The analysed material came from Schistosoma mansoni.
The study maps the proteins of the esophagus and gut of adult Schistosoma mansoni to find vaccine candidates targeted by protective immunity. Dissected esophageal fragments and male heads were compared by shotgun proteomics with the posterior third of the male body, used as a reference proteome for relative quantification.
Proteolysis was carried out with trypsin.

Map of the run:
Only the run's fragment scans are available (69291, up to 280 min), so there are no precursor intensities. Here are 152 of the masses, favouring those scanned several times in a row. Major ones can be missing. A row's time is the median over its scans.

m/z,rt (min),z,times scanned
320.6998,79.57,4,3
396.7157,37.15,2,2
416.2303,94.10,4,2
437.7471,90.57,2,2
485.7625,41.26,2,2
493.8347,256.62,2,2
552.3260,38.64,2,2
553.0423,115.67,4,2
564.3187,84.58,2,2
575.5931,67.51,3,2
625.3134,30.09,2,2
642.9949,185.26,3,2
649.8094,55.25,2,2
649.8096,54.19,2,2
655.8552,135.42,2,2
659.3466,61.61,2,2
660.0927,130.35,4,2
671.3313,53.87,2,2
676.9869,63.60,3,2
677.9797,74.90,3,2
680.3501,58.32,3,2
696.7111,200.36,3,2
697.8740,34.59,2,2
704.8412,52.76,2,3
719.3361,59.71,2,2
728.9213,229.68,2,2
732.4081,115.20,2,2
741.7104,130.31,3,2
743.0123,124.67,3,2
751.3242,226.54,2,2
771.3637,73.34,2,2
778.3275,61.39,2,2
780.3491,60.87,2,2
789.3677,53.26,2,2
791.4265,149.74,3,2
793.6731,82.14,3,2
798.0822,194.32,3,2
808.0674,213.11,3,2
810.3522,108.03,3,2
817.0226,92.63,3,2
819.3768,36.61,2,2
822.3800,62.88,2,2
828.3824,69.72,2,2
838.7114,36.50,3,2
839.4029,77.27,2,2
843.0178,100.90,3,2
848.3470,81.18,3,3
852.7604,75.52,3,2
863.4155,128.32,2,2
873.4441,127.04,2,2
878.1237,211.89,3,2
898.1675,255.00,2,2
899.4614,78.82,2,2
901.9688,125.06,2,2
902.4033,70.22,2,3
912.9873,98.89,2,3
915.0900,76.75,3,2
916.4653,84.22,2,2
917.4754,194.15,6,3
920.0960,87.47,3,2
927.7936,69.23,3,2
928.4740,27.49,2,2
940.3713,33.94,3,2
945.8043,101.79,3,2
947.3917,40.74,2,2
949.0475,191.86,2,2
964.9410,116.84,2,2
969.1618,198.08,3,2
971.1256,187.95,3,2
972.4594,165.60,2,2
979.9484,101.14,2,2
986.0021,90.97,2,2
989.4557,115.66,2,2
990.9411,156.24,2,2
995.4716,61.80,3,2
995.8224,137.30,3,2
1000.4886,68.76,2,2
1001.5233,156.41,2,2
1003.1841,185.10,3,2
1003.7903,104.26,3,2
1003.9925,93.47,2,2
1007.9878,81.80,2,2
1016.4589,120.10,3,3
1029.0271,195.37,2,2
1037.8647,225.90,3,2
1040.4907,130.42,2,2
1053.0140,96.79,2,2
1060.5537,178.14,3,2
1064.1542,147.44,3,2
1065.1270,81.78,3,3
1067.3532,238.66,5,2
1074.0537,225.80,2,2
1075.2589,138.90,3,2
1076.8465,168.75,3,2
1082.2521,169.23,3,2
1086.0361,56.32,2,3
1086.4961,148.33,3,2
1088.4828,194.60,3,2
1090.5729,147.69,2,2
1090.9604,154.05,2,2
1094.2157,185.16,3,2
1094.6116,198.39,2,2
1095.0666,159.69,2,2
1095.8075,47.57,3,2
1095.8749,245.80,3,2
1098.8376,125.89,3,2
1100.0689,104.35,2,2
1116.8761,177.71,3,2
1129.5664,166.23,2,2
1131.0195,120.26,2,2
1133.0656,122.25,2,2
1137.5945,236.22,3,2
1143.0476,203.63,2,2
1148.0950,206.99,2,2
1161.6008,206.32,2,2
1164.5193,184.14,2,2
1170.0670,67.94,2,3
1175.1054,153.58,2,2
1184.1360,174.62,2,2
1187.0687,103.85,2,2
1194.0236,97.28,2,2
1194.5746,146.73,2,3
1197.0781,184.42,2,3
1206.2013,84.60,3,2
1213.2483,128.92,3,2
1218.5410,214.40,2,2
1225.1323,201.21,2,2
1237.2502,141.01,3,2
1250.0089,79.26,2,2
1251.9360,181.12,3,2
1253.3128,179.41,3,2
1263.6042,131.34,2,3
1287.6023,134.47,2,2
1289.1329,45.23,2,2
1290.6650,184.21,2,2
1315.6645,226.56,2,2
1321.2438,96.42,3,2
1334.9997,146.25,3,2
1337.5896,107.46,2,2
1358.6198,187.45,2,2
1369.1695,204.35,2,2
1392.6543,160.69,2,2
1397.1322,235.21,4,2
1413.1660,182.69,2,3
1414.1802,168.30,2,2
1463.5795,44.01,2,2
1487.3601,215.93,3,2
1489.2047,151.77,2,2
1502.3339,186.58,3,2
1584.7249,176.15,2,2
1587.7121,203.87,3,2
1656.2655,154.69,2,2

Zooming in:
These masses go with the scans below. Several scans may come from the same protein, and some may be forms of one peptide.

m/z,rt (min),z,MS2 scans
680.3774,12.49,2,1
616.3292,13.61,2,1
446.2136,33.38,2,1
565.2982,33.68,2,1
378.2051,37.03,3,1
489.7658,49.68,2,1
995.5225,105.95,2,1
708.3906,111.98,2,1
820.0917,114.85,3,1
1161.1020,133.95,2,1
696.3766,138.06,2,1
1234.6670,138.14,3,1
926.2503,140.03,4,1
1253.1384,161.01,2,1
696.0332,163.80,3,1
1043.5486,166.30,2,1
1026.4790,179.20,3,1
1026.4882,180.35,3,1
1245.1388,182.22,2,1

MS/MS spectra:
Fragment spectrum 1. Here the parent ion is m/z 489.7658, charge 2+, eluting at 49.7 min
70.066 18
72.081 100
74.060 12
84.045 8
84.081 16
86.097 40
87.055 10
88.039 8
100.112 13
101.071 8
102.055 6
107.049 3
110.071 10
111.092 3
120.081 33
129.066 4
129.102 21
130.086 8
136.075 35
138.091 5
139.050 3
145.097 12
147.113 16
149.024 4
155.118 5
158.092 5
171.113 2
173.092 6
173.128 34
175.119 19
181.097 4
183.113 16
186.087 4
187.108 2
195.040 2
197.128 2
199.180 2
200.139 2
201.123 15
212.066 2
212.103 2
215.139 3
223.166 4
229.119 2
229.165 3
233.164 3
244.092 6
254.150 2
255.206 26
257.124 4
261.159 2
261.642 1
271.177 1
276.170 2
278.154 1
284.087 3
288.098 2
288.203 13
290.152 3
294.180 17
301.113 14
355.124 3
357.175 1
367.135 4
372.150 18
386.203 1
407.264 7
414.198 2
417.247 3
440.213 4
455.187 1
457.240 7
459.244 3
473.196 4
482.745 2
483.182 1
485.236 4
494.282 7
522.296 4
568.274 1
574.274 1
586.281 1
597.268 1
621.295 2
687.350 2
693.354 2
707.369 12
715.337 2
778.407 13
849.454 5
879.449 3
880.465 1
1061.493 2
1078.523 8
Leading candidate: VTAGQDIFK (prob. 0.99)
Protein: Dihydrolipoyllysine-residue succinyltransferase component of 2-oxoglutarate dehydrogenase complex, mitochondrial (A0A3Q0KJW2)
What each peak is:
72.08,V immonium
86.10,L/I immonium
173.13,a2
120.08,F immonium
129.10,y1-H2O
372.15,int. AGQD
294.18,y2
147.11,y1
183.11,b2-H2O
84.08,K-NH3 immonium
201.12,b2
301.11,int. GQD
778.41,y7
707.37,y6
145.10,int. TA-CO
74.06,T immonium
88.04,D immonium
130.09,y1-NH3
101.07,Q immonium
84.05,Q-NH3 immonium
457.24,b5
407.26,y3
173.09,int. TA
244.09,int. QD
158.09,int. GQ-CO
440.21,b5-NH3
257.12,int. AGQ
522.30,y4
186.09,int. GQ
129.07,int. AG
233.16,int. IF-CO
879.45,y8
229.12,int. DI
276.17,y2-H2O
414.20,int. GQDI
254.15,b3-H2O
261.16,int. IF
357.18,int. QDI
Apparently also in the isolation window: NNYNDRFEEIR, 3+, precursor 490.56. Ions: y1 175.12, y2 288.20, y3 417.25, y5 693.35, y6 849.45, y8 1078.52

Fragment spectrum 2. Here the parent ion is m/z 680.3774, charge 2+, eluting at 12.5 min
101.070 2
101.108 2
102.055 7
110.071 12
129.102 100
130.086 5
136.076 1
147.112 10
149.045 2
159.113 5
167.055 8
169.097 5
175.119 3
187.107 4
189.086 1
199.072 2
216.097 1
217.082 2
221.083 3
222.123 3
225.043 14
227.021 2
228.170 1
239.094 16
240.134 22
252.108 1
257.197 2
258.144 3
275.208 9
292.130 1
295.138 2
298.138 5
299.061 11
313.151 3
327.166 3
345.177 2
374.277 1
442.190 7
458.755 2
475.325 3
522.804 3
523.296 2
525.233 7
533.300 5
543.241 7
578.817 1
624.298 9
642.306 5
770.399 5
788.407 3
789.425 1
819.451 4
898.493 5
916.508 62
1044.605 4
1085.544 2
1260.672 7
Leading candidate: VSEKPSQETVKK (prob. 0.99)
Protein: Dihydrolipoyllysine-residue succinyltransferase component of 2-oxoglutarate dehydrogenase complex, mitochondrial (A0A3Q0KJW2)
What each peak is:
129.10,y1-H2O
916.51,y8
147.11,y1
275.21,y2
1260.67,y11
442.19,int. PSQE
102.06,E immonium
543.24,int. PSQET
642.31,int. PSQETV
130.09,y1-NH3
298.14,b3-H2O
169.10,b2-H2O
898.49,y8-H2O
159.11,a2
1044.61,y9
187.11,b2
819.45,y7
313.15,int. PSQ
522.80,y9(2+)
475.33,y4
327.17,int. SEK-H2O
101.11,K immonium
257.20,y2-H2O
345.18,int. SEK
458.76,y8(2+)
295.14,int. PSQ-H2O
101.07,Q immonium
1085.54,b10
374.28,y3
578.82,y10-NH3(2+)

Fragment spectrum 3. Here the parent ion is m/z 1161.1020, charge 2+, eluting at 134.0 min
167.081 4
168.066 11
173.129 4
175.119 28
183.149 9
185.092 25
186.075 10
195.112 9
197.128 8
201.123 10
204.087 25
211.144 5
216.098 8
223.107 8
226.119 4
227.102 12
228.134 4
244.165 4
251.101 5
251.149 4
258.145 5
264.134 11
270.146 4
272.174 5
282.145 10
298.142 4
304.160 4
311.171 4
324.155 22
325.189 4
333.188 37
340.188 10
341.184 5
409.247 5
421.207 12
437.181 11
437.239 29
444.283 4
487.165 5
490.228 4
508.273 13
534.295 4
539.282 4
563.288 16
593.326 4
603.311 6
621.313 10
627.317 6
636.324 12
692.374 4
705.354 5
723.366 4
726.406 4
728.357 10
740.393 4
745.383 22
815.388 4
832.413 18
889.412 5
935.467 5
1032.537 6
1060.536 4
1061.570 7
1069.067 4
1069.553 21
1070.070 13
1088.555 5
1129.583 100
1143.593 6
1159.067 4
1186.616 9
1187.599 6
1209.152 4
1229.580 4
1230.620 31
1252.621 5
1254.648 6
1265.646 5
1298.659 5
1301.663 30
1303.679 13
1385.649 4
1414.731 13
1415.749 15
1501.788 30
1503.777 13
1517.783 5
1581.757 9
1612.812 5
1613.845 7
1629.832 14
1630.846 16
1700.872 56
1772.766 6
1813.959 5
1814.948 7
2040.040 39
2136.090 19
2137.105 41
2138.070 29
Leading candidate: SPPPEIAQSLATPSLSPSLDSAR (prob. 0.99)
Protein: Dihydrolipoyllysine-residue succinyltransferase component of 2-oxoglutarate dehydrogenase complex, mitochondrial (A0A3Q0KJW2)
What each peak is:
1129.58,y11
1700.87,y17
2137.11,y21
2040.04,y20
333.19,y3
1230.62,y12
1501.79,y15
1301.66,y13
437.24,int. PPEI
175.12,y1
185.09,b2
745.38,y7
324.16,int. PPE
832.41,y8
1630.85,y16 M+1
1629.83,y16
1414.73,y14
508.27,int. PPEIA
227.10,int. PE
421.21,int. PPPE
264.13,b3-H2O
201.12,int. SL
621.31,b6
282.15,b3
728.36,y7-NH3
340.19,int. PEI
195.11,int. PP
216.10,int. QS
1814.95,y18 M+1
1032.54,y10
603.31,b6-H2O
1813.96,y18
1612.81,y16-NH3
692.37,b7
539.28,int. PEIAQ
490.23,b5-H2O
1069.07,y21(2+)
173.13,int. SL-CO
167.08,b2-H2O
534.30,int. PPPEI
815.39,y8-NH3
270.15,int. ATP
1060.54,y21-NH3(2+)
593.33,a6

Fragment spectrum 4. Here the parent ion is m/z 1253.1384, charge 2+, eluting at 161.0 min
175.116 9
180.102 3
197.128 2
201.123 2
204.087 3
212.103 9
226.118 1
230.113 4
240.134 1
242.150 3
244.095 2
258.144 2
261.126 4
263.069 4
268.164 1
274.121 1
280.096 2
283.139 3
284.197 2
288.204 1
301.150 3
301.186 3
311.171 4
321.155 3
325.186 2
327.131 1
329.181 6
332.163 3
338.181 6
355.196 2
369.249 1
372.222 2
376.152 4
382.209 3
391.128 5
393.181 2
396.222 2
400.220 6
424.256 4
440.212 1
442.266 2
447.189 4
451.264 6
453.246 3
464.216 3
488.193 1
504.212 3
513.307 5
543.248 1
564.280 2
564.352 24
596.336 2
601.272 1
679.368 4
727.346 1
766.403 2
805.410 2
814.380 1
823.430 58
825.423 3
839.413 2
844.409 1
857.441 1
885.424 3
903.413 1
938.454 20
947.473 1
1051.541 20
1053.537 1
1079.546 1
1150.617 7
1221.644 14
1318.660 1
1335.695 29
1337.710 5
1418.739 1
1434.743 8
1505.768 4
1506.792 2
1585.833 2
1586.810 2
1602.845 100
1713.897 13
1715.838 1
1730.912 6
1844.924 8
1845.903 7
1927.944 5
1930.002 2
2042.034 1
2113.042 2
Leading candidate: ASAVALM(ox)DQPAVNAVIDGSDIIYR (prob. 0.99)
Protein: Dihydrolipoyllysine-residue succinyltransferase component of 2-oxoglutarate dehydrogenase complex, mitochondrial (A0A3Q0KJW2)
What each peak is:
1602.85,y15
823.43,y7
1335.70,y12
564.35,y4
1051.54,y9
938.45,y8
1221.64,y11
1713.90,y16-NH3
212.10,b3-H2O
175.12,y1
1434.74,y13
1150.62,y10
1845.90,y17
451.26,y3
329.18,b4
1730.91,y16
400.22,b5
338.18,y2
391.13,int. M(ox)DQ
513.31,b6
230.11,b3
679.37,y5
1505.77,y14
263.07,int. M(ox)D
447.19,int. ALM(ox)D
261.13,int. LM(ox)
311.17,b4-H2O
376.15,int. LM(ox)D
301.19,a4
382.21,b5-H2O
321.16,y2-NH3
453.25,int. PAVNA
885.42,b9-H2O
504.21,int. LM(ox)DQ
332.16,int. ALM(ox)
242.15,int. AVA
805.41,y7-H2O
258.14,int. SAV
372.22,a5
1585.83,y15-NH3
766.40,y6
284.20,int. VAL
396.22,int. QPAV
596.34,b7-CH4SO
268.16,int. PAV
903.41,b9
1318.66,y12-NH3
1053.54,y19(2+)
857.44,y16-NH3(2+)
226.12,int. QP
240.13,int. SAV-H2O

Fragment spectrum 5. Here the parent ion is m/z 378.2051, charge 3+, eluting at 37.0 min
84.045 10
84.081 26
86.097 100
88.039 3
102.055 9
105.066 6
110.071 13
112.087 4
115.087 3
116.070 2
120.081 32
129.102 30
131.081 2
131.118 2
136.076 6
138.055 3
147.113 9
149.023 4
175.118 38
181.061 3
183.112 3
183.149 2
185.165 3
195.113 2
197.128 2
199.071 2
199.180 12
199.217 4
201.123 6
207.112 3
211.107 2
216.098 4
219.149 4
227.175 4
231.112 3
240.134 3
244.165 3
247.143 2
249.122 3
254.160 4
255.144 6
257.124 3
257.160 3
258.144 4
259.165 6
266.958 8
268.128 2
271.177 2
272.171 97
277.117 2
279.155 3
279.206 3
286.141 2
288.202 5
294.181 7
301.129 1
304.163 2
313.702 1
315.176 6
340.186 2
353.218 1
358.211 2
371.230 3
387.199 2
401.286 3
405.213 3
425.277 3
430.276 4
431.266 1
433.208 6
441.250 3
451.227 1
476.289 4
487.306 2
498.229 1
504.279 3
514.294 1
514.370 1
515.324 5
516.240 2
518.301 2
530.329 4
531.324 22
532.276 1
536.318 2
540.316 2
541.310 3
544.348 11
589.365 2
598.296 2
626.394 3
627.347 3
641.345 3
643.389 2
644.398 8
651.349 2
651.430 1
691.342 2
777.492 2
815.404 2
Leading candidate: IKEFVEDPR (prob. 0.98)
Protein: Dihydrolipoyllysine-residue succinyltransferase component of 2-oxoglutarate dehydrogenase complex, mitochondrial (A0A3Q0KJW2)
What each peak is:
86.10,L/I immonium
272.17,y2
175.12,y1
120.08,F immonium
84.08,K-NH3 immonium
84.05,E-H2O immonium
102.06,E immonium
255.14,y2-NH3
258.14,int. KE
112.09,R-NH3 immonium
219.15,int. FV-CO
254.16,y2-H2O
240.13,int. KE-H2O
249.12,int. EF-CO
405.21,int. KEF
371.23,b3
504.28,int. KEFV
88.04,D immonium
247.14,int. FV
277.12,int. EF
516.24,y4
518.30,b4
387.20,y3
353.22,b3-H2O
498.23,y4-H2O

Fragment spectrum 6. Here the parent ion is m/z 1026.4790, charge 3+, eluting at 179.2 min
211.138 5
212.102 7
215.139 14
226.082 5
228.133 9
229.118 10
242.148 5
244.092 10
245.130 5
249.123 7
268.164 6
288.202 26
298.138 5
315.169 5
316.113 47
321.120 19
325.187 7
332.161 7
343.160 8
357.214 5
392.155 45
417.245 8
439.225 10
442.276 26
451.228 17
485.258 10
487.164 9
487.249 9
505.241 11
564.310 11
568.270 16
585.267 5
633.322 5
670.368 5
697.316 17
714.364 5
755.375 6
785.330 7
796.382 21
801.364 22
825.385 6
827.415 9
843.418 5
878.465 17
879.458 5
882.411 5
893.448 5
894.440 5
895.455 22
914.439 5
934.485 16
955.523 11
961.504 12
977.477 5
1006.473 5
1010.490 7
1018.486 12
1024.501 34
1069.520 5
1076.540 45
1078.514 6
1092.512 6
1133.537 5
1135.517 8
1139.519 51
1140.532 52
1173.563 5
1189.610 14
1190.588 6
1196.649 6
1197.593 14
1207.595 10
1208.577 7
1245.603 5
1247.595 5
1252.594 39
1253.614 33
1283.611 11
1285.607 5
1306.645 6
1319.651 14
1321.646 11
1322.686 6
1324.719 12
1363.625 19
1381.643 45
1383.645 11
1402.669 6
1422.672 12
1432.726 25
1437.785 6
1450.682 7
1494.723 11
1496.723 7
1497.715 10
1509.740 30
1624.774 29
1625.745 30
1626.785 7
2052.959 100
Leading candidate: LKDAQNTC(cam)AMLSTFNEIDM(ox)SNLFELR (prob. 0.90)
Protein: Dihydrolipoyllysine-residue succinyltransferase component of 2-oxoglutarate dehydrogenase complex, mitochondrial (A0A3Q0KJW2)
What each peak is:
2052.96,b18
1140.53,y9
1076.54,y9-CH4SO
1253.61,y10
1625.75,y13-H2O
288.20,y2
878.47,y7
1189.61,y10-CH4SO
961.50,y8-CH4SO
564.31,y4
1497.72,y12 M+1
417.25,y3
332.16,int. MLS
1496.72,y12
357.21,b3

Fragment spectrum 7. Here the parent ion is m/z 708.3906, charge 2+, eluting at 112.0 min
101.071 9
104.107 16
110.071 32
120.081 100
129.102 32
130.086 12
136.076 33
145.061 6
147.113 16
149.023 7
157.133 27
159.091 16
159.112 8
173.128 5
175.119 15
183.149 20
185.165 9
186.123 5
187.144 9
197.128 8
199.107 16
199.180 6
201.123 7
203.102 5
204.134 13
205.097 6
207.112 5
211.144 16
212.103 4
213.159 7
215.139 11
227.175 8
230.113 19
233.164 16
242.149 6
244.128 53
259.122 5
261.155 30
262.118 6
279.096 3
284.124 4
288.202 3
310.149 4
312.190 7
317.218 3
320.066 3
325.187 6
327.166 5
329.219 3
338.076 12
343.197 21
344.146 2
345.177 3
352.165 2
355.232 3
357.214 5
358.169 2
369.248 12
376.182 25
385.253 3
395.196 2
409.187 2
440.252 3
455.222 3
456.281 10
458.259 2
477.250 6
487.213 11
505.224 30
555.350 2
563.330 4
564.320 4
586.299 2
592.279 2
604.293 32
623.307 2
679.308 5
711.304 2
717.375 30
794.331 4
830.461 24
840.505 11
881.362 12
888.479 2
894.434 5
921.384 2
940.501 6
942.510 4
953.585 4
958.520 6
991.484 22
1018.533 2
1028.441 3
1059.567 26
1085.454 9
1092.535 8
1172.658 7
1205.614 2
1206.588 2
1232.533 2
Leading candidate: SGVITQLLVEDGGK (prob. 0.99)
Protein: Dihydrolipoyllysine-residue succinyltransferase component of 2-oxoglutarate dehydrogenase complex, mitochondrial (A0A3Q0KJW2)
What each peak is:
244.13,b3
129.10,y1-H2O
604.29,y6
261.16,y3
505.22,y5
717.38,y7
1059.57,y10
376.18,y4
830.46,y8
343.20,int. ITQ
147.11,y1
204.13,y2
130.09,y1-NH3
487.21,y5-H2O
456.28,int. ITQL
101.07,Q immonium
1172.66,y11
940.50,y9-H2O
145.06,b2
958.52,y9
325.19,int. ITQ-H2O
186.12,y2-H2O
357.21,b4
440.25,b5-H2O
329.22,a4
355.23,int. QLL
458.26,b5
344.15,int. VED
358.17,y4-H2O

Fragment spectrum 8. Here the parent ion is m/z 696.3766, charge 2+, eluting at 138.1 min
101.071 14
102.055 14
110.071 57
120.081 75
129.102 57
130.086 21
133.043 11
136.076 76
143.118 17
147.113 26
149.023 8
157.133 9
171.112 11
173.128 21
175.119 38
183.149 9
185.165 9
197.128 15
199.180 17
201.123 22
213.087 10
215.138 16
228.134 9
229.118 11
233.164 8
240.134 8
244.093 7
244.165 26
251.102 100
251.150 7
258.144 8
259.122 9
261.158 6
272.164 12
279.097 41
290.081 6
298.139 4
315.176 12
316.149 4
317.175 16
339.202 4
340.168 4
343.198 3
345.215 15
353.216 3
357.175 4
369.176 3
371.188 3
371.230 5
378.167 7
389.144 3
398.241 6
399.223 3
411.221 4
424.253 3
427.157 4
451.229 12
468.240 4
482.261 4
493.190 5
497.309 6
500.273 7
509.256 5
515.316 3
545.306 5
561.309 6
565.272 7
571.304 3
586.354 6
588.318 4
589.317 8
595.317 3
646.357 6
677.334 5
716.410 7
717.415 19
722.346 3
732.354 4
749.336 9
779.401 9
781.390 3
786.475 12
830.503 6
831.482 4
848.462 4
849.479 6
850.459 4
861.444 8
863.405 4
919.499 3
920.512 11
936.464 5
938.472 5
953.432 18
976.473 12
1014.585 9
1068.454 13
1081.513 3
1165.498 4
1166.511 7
Leading candidate: DYVDISIAVATPK (prob. 0.99)
Protein: Dihydrolipoyllysine-residue succinyltransferase component of 2-oxoglutarate dehydrogenase complex, mitochondrial (A0A3Q0KJW2)
What each peak is:
251.10,a2
136.08,Y immonium
129.10,y1-H2O
279.10,b2
244.17,y2
147.11,y1
130.09,y1-NH3
345.22,y3
786.48,y8
1014.59,y10
378.17,b3
586.35,y6
497.31,y5-H2O
398.24,y4-H2O
371.23,int. SIAV
493.19,b4
298.14,int. DIS-H2O
316.15,int. DIS
515.32,y5
399.22,y4-NH3
343.20,int. AVAT

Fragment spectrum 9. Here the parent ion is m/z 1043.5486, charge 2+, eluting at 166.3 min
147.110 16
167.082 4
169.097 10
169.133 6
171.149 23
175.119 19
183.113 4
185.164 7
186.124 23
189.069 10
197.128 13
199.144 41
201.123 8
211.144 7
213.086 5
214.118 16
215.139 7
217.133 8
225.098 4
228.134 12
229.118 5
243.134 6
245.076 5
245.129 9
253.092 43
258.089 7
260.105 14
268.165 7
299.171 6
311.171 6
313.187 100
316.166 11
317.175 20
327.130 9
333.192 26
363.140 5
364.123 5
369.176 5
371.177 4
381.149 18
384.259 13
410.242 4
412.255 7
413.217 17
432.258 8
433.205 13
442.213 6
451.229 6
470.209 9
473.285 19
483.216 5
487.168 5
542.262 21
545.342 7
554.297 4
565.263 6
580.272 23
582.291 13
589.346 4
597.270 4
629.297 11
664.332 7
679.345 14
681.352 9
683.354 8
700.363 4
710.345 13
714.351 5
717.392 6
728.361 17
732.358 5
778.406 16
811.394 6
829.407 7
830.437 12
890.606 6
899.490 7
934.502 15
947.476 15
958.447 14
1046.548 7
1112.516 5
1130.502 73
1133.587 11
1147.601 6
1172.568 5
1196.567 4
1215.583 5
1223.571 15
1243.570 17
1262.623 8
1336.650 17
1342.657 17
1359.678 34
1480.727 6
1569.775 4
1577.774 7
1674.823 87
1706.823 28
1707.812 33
Leading candidate: VVNVPPFAESVTEGDIVWK (prob. 0.99)
Protein: Dihydrolipoyllysine-residue succinyltransferase component of 2-oxoglutarate dehydrogenase complex, mitochondrial (A0A3Q0KJW2)
What each peak is:
313.19,b3
1674.82,y15
199.14,b2
333.19,y2
171.15,a2
542.26,int. PPFAE
413.22,int. PPFA
147.11,y1
947.48,y8
384.26,a4
316.17,y2-NH3
1133.59,y10
432.26,y3
1262.62,y11
829.41,y7-NH3
1577.77,y14
545.34,y4
1046.55,y9
412.26,b4
717.39,y6
311.17,int. NVP
1480.73,y13
732.36,y13-NH3(2+)
700.36,y6-NH3

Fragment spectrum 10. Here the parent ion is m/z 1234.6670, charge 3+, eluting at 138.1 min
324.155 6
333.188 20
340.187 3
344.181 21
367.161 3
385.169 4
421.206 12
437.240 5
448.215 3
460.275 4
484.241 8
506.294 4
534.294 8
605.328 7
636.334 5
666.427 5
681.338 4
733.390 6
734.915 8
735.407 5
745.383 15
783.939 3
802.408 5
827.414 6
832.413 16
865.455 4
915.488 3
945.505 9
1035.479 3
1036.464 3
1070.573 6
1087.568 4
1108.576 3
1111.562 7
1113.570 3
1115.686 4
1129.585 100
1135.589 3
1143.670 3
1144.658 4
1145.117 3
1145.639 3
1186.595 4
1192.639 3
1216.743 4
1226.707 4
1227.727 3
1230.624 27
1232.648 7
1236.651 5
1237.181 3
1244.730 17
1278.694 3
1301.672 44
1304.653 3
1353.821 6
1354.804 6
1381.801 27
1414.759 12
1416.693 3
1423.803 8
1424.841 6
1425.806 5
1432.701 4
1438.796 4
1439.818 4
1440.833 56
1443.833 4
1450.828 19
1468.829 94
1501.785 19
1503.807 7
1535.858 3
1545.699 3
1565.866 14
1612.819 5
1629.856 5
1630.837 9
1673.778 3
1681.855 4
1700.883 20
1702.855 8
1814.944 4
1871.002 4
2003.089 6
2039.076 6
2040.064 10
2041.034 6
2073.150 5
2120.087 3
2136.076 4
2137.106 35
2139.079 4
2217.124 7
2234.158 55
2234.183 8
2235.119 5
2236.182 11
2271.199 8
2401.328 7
Against scan 3, the neutral mass is about 1380.79 Da heavier. Shared peaks include scan 3's y12, y13, y14, y15, y16, y17, y20 and y21. Shifted by that mass: scan 3's b2 to 1565.87 (b15 here), b7 to 2073.15 (b20 here).
Leading candidate: LLVSPRPPSPVTHSPPPEIAQSLATPSLSPSLDSAR (prob. 0.99)
Protein: Dihydrolipoyllysine-residue succinyltransferase component of 2-oxoglutarate dehydrogenase complex, mitochondrial (A0A3Q0KJW2)
What each peak is:
1129.59,y11
1468.83,b14
1440.83,a14
2234.16,y22
1301.67,y13
2137.11,y21
1230.62,y12
1381.80,b13
1700.88,y17
333.19,y3
1450.83,b14-H2O
1501.79,y15
1244.73,b12
832.41,y8
745.38,y7
1565.87,b15
1414.76,y14
421.21,int. PPPE
2040.06,y20
945.51,y9
734.92,b14(2+)
2271.20,b22-NH3
534.29,int. PPPEI
2401.33,b23
2217.12,y22-NH3
605.33,int. PPPEIA
1111.56,y11-H2O
324.16,int. PPE
437.24,int. PPEI
1629.86,y16
666.43,b6
636.33,int. PPEIAQ
2073.15,b20
1612.82,y16-NH3
1115.69,a11
1216.74,a12
1871.00,b18-H2O
1226.71,b12-H2O
2120.09,y21-NH3
1227.73,b12-NH3
1192.64,b23-NH3(2+)
448.22,y4
340.19,int. PEI
1108.58,y22-H2O(2+)
1143.67,b11
1278.69,b25-NH3(2+)

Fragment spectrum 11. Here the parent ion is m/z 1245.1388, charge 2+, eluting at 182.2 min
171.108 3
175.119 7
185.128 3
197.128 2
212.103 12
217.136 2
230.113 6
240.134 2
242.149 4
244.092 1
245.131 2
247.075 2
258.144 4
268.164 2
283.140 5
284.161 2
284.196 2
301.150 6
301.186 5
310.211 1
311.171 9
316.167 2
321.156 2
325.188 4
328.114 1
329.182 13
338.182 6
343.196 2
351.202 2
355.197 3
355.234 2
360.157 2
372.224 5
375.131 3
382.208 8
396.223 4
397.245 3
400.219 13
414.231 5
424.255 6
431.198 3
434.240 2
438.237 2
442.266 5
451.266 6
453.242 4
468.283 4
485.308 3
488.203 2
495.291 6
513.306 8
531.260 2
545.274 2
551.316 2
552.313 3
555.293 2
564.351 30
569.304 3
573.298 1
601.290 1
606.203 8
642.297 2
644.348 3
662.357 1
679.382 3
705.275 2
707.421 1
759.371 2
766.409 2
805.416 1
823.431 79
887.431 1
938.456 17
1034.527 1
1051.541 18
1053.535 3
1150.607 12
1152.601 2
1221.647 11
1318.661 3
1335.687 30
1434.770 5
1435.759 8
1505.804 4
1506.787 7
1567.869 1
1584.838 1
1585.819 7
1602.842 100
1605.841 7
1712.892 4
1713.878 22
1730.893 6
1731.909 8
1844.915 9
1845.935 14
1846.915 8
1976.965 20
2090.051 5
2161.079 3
Compared with scan 4, this peptide measures about 16.00 Da lighter. Recurring here: that scan's y9, y10, y11, y12, y13, y15, y16 and y17. Shifted by that mass: that scan's b9 to 887.43.
Leading candidate: ASAVALMDQPAVNAVIDGSDIIYR (prob. 0.99)
Protein: Dihydrolipoyllysine-residue succinyltransferase component of 2-oxoglutarate dehydrogenase complex, mitochondrial (A0A3Q0KJW2)
What each peak is:
1602.84,y15
823.43,y7
564.35,y4
1335.69,y12
1713.88,y16-NH3
1976.97,y18
1051.54,y9
938.46,y8
1845.94,y17
400.22,b5
329.18,b4
1150.61,y10
212.10,b3-H2O
1221.65,y11
311.17,b4-H2O
513.31,b6
382.21,b5-H2O
1731.91,y16 M+1
1585.82,y15-NH3
175.12,y1
1730.89,y16
451.27,y3
230.11,b3
495.29,b6-H2O
338.18,y2
301.19,a4
2090.05,y19
1434.77,y13
372.22,a5
1712.89,y16-H2O
396.22,int. QPAV
453.24,int. PAVNA
242.15,int. AVA
1505.80,y14
258.14,int. SAV
1318.66,y12-NH3
185.13,int. AL
431.20,int. ALMD
2161.08,y20
552.31,int. PAVNAV
375.13,int. MDQ
644.35,b7
679.38,y5
485.31,a6
240.13,int. SAV-H2O
268.16,int. PAV
321.16,y2-NH3
360.16,int. LMD
766.41,y6
284.20,int. VAL
247.08,int. MD
759.37,b8
316.17,int. ALM
217.14,int. LM-CO
245.13,int. LM
355.23,int. AVAL
434.24,y3-NH3
662.36,y5-NH3
1584.84,y15-H2O
887.43,b9
244.09,int. DQ
805.42,y7-H2O

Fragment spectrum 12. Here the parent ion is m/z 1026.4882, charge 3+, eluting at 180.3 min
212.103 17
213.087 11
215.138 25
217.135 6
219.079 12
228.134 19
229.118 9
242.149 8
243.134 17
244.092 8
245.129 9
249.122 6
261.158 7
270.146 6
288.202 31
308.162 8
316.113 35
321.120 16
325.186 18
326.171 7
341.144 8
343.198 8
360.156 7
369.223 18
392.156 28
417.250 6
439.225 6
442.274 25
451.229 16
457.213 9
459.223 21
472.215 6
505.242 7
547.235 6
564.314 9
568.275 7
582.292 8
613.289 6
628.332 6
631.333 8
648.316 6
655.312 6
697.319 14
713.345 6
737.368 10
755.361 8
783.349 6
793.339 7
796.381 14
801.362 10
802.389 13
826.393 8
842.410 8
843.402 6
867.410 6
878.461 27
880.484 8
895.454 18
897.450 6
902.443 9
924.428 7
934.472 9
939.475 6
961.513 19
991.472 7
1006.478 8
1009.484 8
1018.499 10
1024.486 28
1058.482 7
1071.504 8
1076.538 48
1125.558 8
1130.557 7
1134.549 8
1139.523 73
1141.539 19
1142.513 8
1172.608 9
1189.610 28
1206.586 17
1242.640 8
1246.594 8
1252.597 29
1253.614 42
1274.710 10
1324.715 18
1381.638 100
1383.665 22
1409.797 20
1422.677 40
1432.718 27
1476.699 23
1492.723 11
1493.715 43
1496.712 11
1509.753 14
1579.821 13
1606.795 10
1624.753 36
The same precursor as scan 6. The peaks in common include scan 6's y2, y3, y4, y7, y10 and y12.
Leading candidate: LKDAQNTC(cam)AMLSTFNEIDM(ox)SNLFELR (prob. 0.90)
Protein: Dihydrolipoyllysine-residue succinyltransferase component of 2-oxoglutarate dehydrogenase complex, mitochondrial (A0A3Q0KJW2)
What each peak is:
1076.54,y9-CH4SO
1253.61,y10
288.20,y2
878.46,y7
961.51,y8-CH4SO
1496.71,y12
564.31,y4
457.21,b8-H2O(2+)
1246.59,b11
417.25,y3
270.15,b5-NH3(2+)

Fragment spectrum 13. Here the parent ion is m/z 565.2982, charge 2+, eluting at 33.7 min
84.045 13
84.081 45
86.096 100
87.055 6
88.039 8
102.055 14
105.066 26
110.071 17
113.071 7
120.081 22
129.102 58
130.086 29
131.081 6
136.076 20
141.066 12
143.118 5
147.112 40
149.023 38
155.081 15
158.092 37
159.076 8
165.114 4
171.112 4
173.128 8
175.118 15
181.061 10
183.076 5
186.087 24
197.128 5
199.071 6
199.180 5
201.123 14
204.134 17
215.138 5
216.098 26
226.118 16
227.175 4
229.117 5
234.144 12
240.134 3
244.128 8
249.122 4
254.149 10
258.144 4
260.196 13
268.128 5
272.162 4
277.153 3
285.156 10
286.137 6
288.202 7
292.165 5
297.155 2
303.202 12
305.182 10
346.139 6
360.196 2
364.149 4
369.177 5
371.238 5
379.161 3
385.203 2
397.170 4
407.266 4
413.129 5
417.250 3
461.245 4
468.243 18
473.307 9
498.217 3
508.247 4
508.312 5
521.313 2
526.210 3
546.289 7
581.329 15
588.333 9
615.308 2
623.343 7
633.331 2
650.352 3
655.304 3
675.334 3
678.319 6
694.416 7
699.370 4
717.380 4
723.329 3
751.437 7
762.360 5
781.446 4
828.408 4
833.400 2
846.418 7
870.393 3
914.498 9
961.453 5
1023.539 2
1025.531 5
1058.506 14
Leading candidate: SQYKDTFLK (prob. 0.99)
Protein: Dihydrolipoyllysine-residue succinyltransferase component of 2-oxoglutarate dehydrogenase complex, mitochondrial (A0A3Q0KJW2)
What each peak is:
86.10,L/I immonium
129.10,y1-H2O
84.08,K-NH3 immonium
147.11,y1
130.09,y1-NH3
216.10,b2
120.08,F immonium
136.08,Y immonium
84.05,Q-NH3 immonium
260.20,y2
914.50,y7
88.04,D immonium
623.34,y5
751.44,y6
346.14,int. DTF-H2O
199.07,b2-NH3
508.31,y4
1025.53,y8-NH3
364.15,int. DTF
407.27,y3
379.16,b3
723.33,b6
870.39,b7

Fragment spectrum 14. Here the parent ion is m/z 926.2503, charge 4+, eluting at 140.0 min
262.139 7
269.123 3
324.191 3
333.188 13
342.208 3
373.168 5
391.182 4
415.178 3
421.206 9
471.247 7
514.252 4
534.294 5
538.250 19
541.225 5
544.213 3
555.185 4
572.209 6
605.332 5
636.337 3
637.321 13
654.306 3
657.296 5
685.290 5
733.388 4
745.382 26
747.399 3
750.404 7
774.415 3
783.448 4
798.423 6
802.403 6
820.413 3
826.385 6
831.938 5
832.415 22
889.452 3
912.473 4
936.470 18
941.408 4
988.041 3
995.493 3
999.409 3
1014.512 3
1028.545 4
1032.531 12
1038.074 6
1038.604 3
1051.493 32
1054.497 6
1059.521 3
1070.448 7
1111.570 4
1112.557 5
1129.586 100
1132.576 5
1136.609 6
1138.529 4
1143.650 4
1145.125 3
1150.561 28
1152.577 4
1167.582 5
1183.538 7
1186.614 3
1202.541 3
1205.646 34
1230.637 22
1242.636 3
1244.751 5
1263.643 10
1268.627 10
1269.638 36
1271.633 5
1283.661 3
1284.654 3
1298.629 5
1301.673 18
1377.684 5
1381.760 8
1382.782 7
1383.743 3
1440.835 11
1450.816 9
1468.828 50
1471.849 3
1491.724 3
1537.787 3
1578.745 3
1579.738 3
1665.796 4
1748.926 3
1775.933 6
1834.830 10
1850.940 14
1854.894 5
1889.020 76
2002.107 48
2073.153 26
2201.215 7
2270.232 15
Same neutral mass as scan 10, at another charge, but 2 min later. Recurring here: that scan's b14, b20, y3, y7, y8, y11, y12 and y13.
Leading candidate: LLVSPRPPSPVTHSPPPEIAQSLATPSLSPSLDSAR (prob. 0.90)
Protein: Dihydrolipoyllysine-residue succinyltransferase component of 2-oxoglutarate dehydrogenase complex, mitochondrial (A0A3Q0KJW2)
What each peak is:
1129.59,y11
1889.02,b18
1468.83,b14
2002.11,b19
2073.15,b20
745.38,y7
832.42,y8
1230.64,y12
1301.67,y13
2270.23,b22-H2O
333.19,y3
1032.53,y10
1440.84,a14
1450.82,b14-H2O
421.21,int. PPPE
2201.22,b21
534.29,int. PPPEI
1112.56,y11-NH3
1271.63,y25-NH3(2+)
605.33,int. PPPEIA
1244.75,b12
783.45,b15(2+)
1152.58,y23-NH3(2+)
1111.57,y11-H2O
1014.51,y10-H2O
1284.65,y13-NH3
636.34,int. PPEIAQ
1283.66,y13-H2O

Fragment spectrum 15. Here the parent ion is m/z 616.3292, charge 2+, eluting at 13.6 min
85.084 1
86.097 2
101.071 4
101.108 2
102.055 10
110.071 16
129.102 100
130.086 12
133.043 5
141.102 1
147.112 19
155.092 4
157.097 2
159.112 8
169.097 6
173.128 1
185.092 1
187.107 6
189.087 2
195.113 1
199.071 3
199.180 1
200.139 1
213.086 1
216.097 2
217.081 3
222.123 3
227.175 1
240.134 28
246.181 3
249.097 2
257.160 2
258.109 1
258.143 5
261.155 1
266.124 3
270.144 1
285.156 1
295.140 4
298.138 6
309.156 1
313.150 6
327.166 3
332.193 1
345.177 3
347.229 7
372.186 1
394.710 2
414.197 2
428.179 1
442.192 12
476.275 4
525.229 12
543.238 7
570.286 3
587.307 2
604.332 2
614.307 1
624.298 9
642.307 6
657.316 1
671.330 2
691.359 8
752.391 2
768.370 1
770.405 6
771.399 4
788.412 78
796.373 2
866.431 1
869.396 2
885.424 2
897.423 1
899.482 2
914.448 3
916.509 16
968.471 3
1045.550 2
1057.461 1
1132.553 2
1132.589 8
Against scan 2, this peptide measures about 128.10 Da lighter. Shared peaks include scan 2's b2 and y1. Moved by the same mass, divided by the ion's charge: that scan's y3 to 246.18 (y2 here), y4 to 347.23 (y3 here), y7 to 691.36 (y6 here), y8 to 788.41 (y7 here), y8(2+) to 394.71 (y7(2+) here).
Leading candidate: VSEKPSQETVK (prob. 0.99)
Protein: Dihydrolipoyllysine-residue succinyltransferase component of 2-oxoglutarate dehydrogenase complex, mitochondrial (A0A3Q0KJW2)
What each peak is:
129.10,y1-H2O
788.41,y7
240.13,int. EK-H2O
147.11,y1
916.51,y8
130.09,y1-NH3
442.19,int. PSQE
102.06,E immonium
1132.59,y10
691.36,y6
159.11,a2
543.24,int. PSQET
347.23,y3
187.11,b2
298.14,b3-H2O
313.15,int. PSQ
770.41,y7-H2O
642.31,int. PSQETV
169.10,b2-H2O
258.14,int. EK
295.14,int. PSQ-H2O
101.07,Q immonium
476.28,y4
199.07,int. SE-H2O
246.18,y2
217.08,int. SE
968.47,b9-H2O
345.18,int. SEK
327.17,int. SEK-H2O
604.33,y5
899.48,y8-NH3
1045.55,y9
189.09,int. SE-CO
394.71,y7(2+)
885.42,b8
216.10,int. SQ
587.31,y5-NH3
101.11,K immonium
157.10,int. PS-CO
258.11,int. QE
185.09,int. PS

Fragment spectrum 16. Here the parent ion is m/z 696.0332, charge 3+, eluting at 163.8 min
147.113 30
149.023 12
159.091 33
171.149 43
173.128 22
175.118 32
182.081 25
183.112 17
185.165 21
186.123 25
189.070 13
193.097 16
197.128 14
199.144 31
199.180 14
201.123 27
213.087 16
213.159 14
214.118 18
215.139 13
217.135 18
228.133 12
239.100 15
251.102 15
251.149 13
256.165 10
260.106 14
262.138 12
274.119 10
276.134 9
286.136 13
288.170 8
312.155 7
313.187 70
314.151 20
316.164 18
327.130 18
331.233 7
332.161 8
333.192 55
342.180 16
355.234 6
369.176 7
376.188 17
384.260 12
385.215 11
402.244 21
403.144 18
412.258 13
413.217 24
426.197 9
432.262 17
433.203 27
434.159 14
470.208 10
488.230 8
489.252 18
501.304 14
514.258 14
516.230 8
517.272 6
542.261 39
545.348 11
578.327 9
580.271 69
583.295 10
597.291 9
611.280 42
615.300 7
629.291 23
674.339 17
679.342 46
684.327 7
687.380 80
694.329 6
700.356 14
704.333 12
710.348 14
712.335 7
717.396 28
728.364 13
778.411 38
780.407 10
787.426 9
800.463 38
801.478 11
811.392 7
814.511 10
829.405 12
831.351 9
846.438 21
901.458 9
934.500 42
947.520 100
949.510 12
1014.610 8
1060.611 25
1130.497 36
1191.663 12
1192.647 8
The same neutral mass as scan 9, in a different charge state, but 2 min earlier. The peaks in common include that scan's b2, b3, b4, y1, y2, y3, y4 and y6.
Leading candidate: VVNVPPFAESVTEGDIVWK (prob. 0.99)
Protein: Dihydrolipoyllysine-residue succinyltransferase component of 2-oxoglutarate dehydrogenase complex, mitochondrial (A0A3Q0KJW2)
What each peak is:
313.19,b3
333.19,y2
171.15,a2
542.26,int. PPFAE
159.09,W immonium
199.14,b2
147.11,y1
717.40,y6
413.22,int. PPFA
629.29,int. PPFAES
846.44,y7
316.16,y2-NH3
432.26,y3
342.18,int. PPF
412.26,b4
829.41,y7-NH3
384.26,a4
545.35,y4

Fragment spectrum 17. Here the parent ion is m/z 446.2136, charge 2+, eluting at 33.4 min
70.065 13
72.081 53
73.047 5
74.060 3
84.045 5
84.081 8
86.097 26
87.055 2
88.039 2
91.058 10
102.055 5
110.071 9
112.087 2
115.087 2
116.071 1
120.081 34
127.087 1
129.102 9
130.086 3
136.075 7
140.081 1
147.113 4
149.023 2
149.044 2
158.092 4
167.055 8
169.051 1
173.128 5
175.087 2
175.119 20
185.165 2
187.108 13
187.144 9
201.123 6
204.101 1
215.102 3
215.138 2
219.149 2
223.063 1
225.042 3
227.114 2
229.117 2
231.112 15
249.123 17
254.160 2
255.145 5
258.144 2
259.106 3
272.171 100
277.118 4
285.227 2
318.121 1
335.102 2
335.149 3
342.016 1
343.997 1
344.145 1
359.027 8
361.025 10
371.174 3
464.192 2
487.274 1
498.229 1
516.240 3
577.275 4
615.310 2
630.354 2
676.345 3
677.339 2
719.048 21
Compared with scan 5, this peptide measures about 241.18 Da lighter. The peaks in common include that scan's y1, y2 and y4. Shifted by that mass: that scan's b4 to 277.12 (b2 here).
Leading candidate: EFVEDPR (prob. 0.95)
Protein: Dihydrolipoyllysine-residue succinyltransferase component of 2-oxoglutarate dehydrogenase complex, mitochondrial (A0A3Q0KJW2)
What each peak is:
272.17,y2
72.08,V immonium
120.08,F immonium
175.12,y1
249.12,a2
70.07,P immonium
201.12,int. VE-CO
84.05,E-H2O immonium
255.15,y2-NH3
102.06,a1
277.12,b2
158.09,y1-NH3
259.11,b2-H2O
516.24,y4
615.31,y5
254.16,y2-H2O
229.12,int. VE
112.09,R-NH3 immonium
88.04,D immonium
344.15,int. VED
498.23,y4-H2O

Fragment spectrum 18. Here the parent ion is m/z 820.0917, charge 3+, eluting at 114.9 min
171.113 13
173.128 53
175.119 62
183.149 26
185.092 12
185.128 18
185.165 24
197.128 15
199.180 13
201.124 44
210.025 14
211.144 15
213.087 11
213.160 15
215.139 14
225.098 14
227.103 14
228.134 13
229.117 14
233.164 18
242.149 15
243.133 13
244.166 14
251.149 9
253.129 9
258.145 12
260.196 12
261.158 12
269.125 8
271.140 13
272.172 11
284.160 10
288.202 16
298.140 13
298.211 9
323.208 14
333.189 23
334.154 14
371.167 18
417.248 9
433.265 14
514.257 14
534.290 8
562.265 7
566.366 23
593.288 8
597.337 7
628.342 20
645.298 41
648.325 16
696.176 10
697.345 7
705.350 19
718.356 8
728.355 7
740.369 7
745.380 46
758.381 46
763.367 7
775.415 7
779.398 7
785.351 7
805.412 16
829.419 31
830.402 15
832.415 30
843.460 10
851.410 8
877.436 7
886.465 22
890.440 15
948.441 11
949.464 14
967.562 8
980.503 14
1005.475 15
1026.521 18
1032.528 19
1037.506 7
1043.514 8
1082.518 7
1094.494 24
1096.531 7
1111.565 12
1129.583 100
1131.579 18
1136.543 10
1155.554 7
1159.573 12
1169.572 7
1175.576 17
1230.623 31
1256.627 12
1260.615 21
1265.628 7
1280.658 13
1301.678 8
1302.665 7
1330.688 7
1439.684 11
Against scan 3, the neutral mass is about 137.06 Da heavier. Shared peaks include that scan's y1, y3, y7, y8, y10, y11, y12 and y13. Moved by the same mass: that scan's b6 to 758.38 (b7 here), b7 to 829.42 (b8 here).
Leading candidate: HSPPPEIAQSLATPSLSPSLDSAR (prob. 0.99)
Protein: Dihydrolipoyllysine-residue succinyltransferase component of 2-oxoglutarate dehydrogenase complex, mitochondrial (A0A3Q0KJW2)
What each peak is:
1129.58,y11
175.12,y1
745.38,y7
758.38,b7
645.30,b6
1230.62,y12
829.42,b8
832.42,y8
333.19,y3
705.35,b14-NH3(2+)
1032.53,y10
648.33,y6
805.41,b16-NH3(2+)
225.10,b2
1111.57,y11-H2O
534.29,int. PPPEI
1301.68,y13
728.36,y7-NH3
740.37,b7-H2O

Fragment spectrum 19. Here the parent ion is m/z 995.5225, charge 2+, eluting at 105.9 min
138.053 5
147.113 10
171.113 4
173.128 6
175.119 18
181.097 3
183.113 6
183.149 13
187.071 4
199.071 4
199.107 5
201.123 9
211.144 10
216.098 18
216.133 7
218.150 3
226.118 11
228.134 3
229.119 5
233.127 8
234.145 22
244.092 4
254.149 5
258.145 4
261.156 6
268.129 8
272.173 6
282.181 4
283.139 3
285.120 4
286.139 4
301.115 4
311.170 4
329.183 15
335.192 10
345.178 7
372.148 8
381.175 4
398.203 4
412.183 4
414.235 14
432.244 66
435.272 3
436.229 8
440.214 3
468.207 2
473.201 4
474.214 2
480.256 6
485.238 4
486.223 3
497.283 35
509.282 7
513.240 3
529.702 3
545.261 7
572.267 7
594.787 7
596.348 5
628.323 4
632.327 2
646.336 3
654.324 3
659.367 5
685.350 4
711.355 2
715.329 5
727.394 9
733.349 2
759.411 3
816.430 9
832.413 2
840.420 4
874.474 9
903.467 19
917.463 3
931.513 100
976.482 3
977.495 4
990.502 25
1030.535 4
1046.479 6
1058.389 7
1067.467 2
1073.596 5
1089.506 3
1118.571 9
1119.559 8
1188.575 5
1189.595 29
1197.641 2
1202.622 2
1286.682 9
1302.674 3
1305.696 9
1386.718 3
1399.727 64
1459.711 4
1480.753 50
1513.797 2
Relative to scan 1, the neutral mass is about 1011.51 Da heavier. Recurring here: that scan's b2 and y1. Shifted by that mass: that scan's y2 to 1305.70 (y12 here).
Leading candidate: VTAGQDIFKIEEGAVPTSK (prob. 0.90)
Protein: Dihydrolipoyllysine-residue succinyltransferase component of 2-oxoglutarate dehydrogenase complex, mitochondrial (A0A3Q0KJW2)
What each peak is:
432.24,y4
234.15,y2
329.18,b4
414.24,y4-H2O
147.11,y1
335.19,y3
201.12,b2
1305.70,y12
268.13,int. PTS-H2O
372.15,int. AGQD
572.27,b6
216.13,y2-H2O
183.11,b2-H2O
173.13,a2
254.15,b3-H2O
1073.60,b10
659.37,y7
1030.54,y10
311.17,b4-H2O
685.35,b7
286.14,int. PTS
301.12,int. GQD
228.13,int. GAV
917.46,y9
440.21,b5-NH3
832.41,b8
1202.62,b11

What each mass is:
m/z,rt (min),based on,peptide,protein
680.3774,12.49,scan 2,VSEKPSQETVKK,"Dihydrolipoyllysine-residue succinyltransferase component of 2-oxoglutarate dehydrogenase complex, mitochondrial (A0A3Q0KJW2)"
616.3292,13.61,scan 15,VSEKPSQETVK,"Dihydrolipoyllysine-residue succinyltransferase component of 2-oxoglutarate dehydrogenase complex, mitochondrial (A0A3Q0KJW2)"
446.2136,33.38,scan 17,EFVEDPR,"Dihydrolipoyllysine-residue succinyltransferase component of 2-oxoglutarate dehydrogenase complex, mitochondrial (A0A3Q0KJW2)"
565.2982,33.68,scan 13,SQYKDTFLK,"Dihydrolipoyllysine-residue succinyltransferase component of 2-oxoglutarate dehydrogenase complex, mitochondrial (A0A3Q0KJW2)"
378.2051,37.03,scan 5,IKEFVEDPR,"Dihydrolipoyllysine-residue succinyltransferase component of 2-oxoglutarate dehydrogenase complex, mitochondrial (A0A3Q0KJW2)"
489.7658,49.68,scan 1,VTAGQDIFK,"Dihydrolipoyllysine-residue succinyltransferase component of 2-oxoglutarate dehydrogenase complex, mitochondrial (A0A3Q0KJW2)"
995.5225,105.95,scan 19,VTAGQDIFKIEEGAVPTSK,"Dihydrolipoyllysine-residue succinyltransferase component of 2-oxoglutarate dehydrogenase complex, mitochondrial (A0A3Q0KJW2)"
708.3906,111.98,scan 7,SGVITQLLVEDGGK,"Dihydrolipoyllysine-residue succinyltransferase component of 2-oxoglutarate dehydrogenase complex, mitochondrial (A0A3Q0KJW2)"
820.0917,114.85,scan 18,HSPPPEIAQSLATPSLSPSLDSAR,"Dihydrolipoyllysine-residue succinyltransferase component of 2-oxoglutarate dehydrogenase complex, mitochondrial (A0A3Q0KJW2)"
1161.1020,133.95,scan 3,SPPPEIAQSLATPSLSPSLDSAR,"Dihydrolipoyllysine-residue succinyltransferase component of 2-oxoglutarate dehydrogenase complex, mitochondrial (A0A3Q0KJW2)"
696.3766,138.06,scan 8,DYVDISIAVATPK,"Dihydrolipoyllysine-residue succinyltransferase component of 2-oxoglutarate dehydrogenase complex, mitochondrial (A0A3Q0KJW2)"
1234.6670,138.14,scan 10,LLVSPRPPSPVTHSPPPEIAQSLATPSLSPSLDSAR,"Dihydrolipoyllysine-residue succinyltransferase component of 2-oxoglutarate dehydrogenase complex, mitochondrial (A0A3Q0KJW2)"
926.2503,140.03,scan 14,LLVSPRPPSPVTHSPPPEIAQSLATPSLSPSLDSAR,"Dihydrolipoyllysine-residue succinyltransferase component of 2-oxoglutarate dehydrogenase complex, mitochondrial (A0A3Q0KJW2)"
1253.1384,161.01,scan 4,ASAVALM(ox)DQPAVNAVIDGSDIIYR,"Dihydrolipoyllysine-residue succinyltransferase component of 2-oxoglutarate dehydrogenase complex, mitochondrial (A0A3Q0KJW2)"
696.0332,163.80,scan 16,VVNVPPFAESVTEGDIVWK,"Dihydrolipoyllysine-residue succinyltransferase component of 2-oxoglutarate dehydrogenase complex, mitochondrial (A0A3Q0KJW2)"
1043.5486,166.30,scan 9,VVNVPPFAESVTEGDIVWK,"Dihydrolipoyllysine-residue succinyltransferase component of 2-oxoglutarate dehydrogenase complex, mitochondrial (A0A3Q0KJW2)"
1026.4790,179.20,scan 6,LKDAQNTC(cam)AMLSTFNEIDM(ox)SNLFELR,"Dihydrolipoyllysine-residue succinyltransferase component of 2-oxoglutarate dehydrogenase complex, mitochondrial (A0A3Q0KJW2)"
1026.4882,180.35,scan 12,LKDAQNTC(cam)AMLSTFNEIDM(ox)SNLFELR,"Dihydrolipoyllysine-residue succinyltransferase component of 2-oxoglutarate dehydrogenase complex, mitochondrial (A0A3Q0KJW2)"
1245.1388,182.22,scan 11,ASAVALMDQPAVNAVIDGSDIIYR,"Dihydrolipoyllysine-residue succinyltransferase component of 2-oxoglutarate dehydrogenase complex, mitochondrial (A0A3Q0KJW2)"

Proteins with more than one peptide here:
- Scans 1, 2, 3, 4, 5, 6, 7, 8, 9, 10, 11, 12, 13, 14, 15, 16, 17, 18 and 19: 15 peptides of Dihydrolipoyllysine-residue succinyltransferase component of 2-oxoglutarate dehydrogenase complex, mitochondrial (A0A3Q0KJW2). These scans cover residues 60-78, 108-152, 158-193, 211-245, 260-296 and 410-418 of its 424 residues.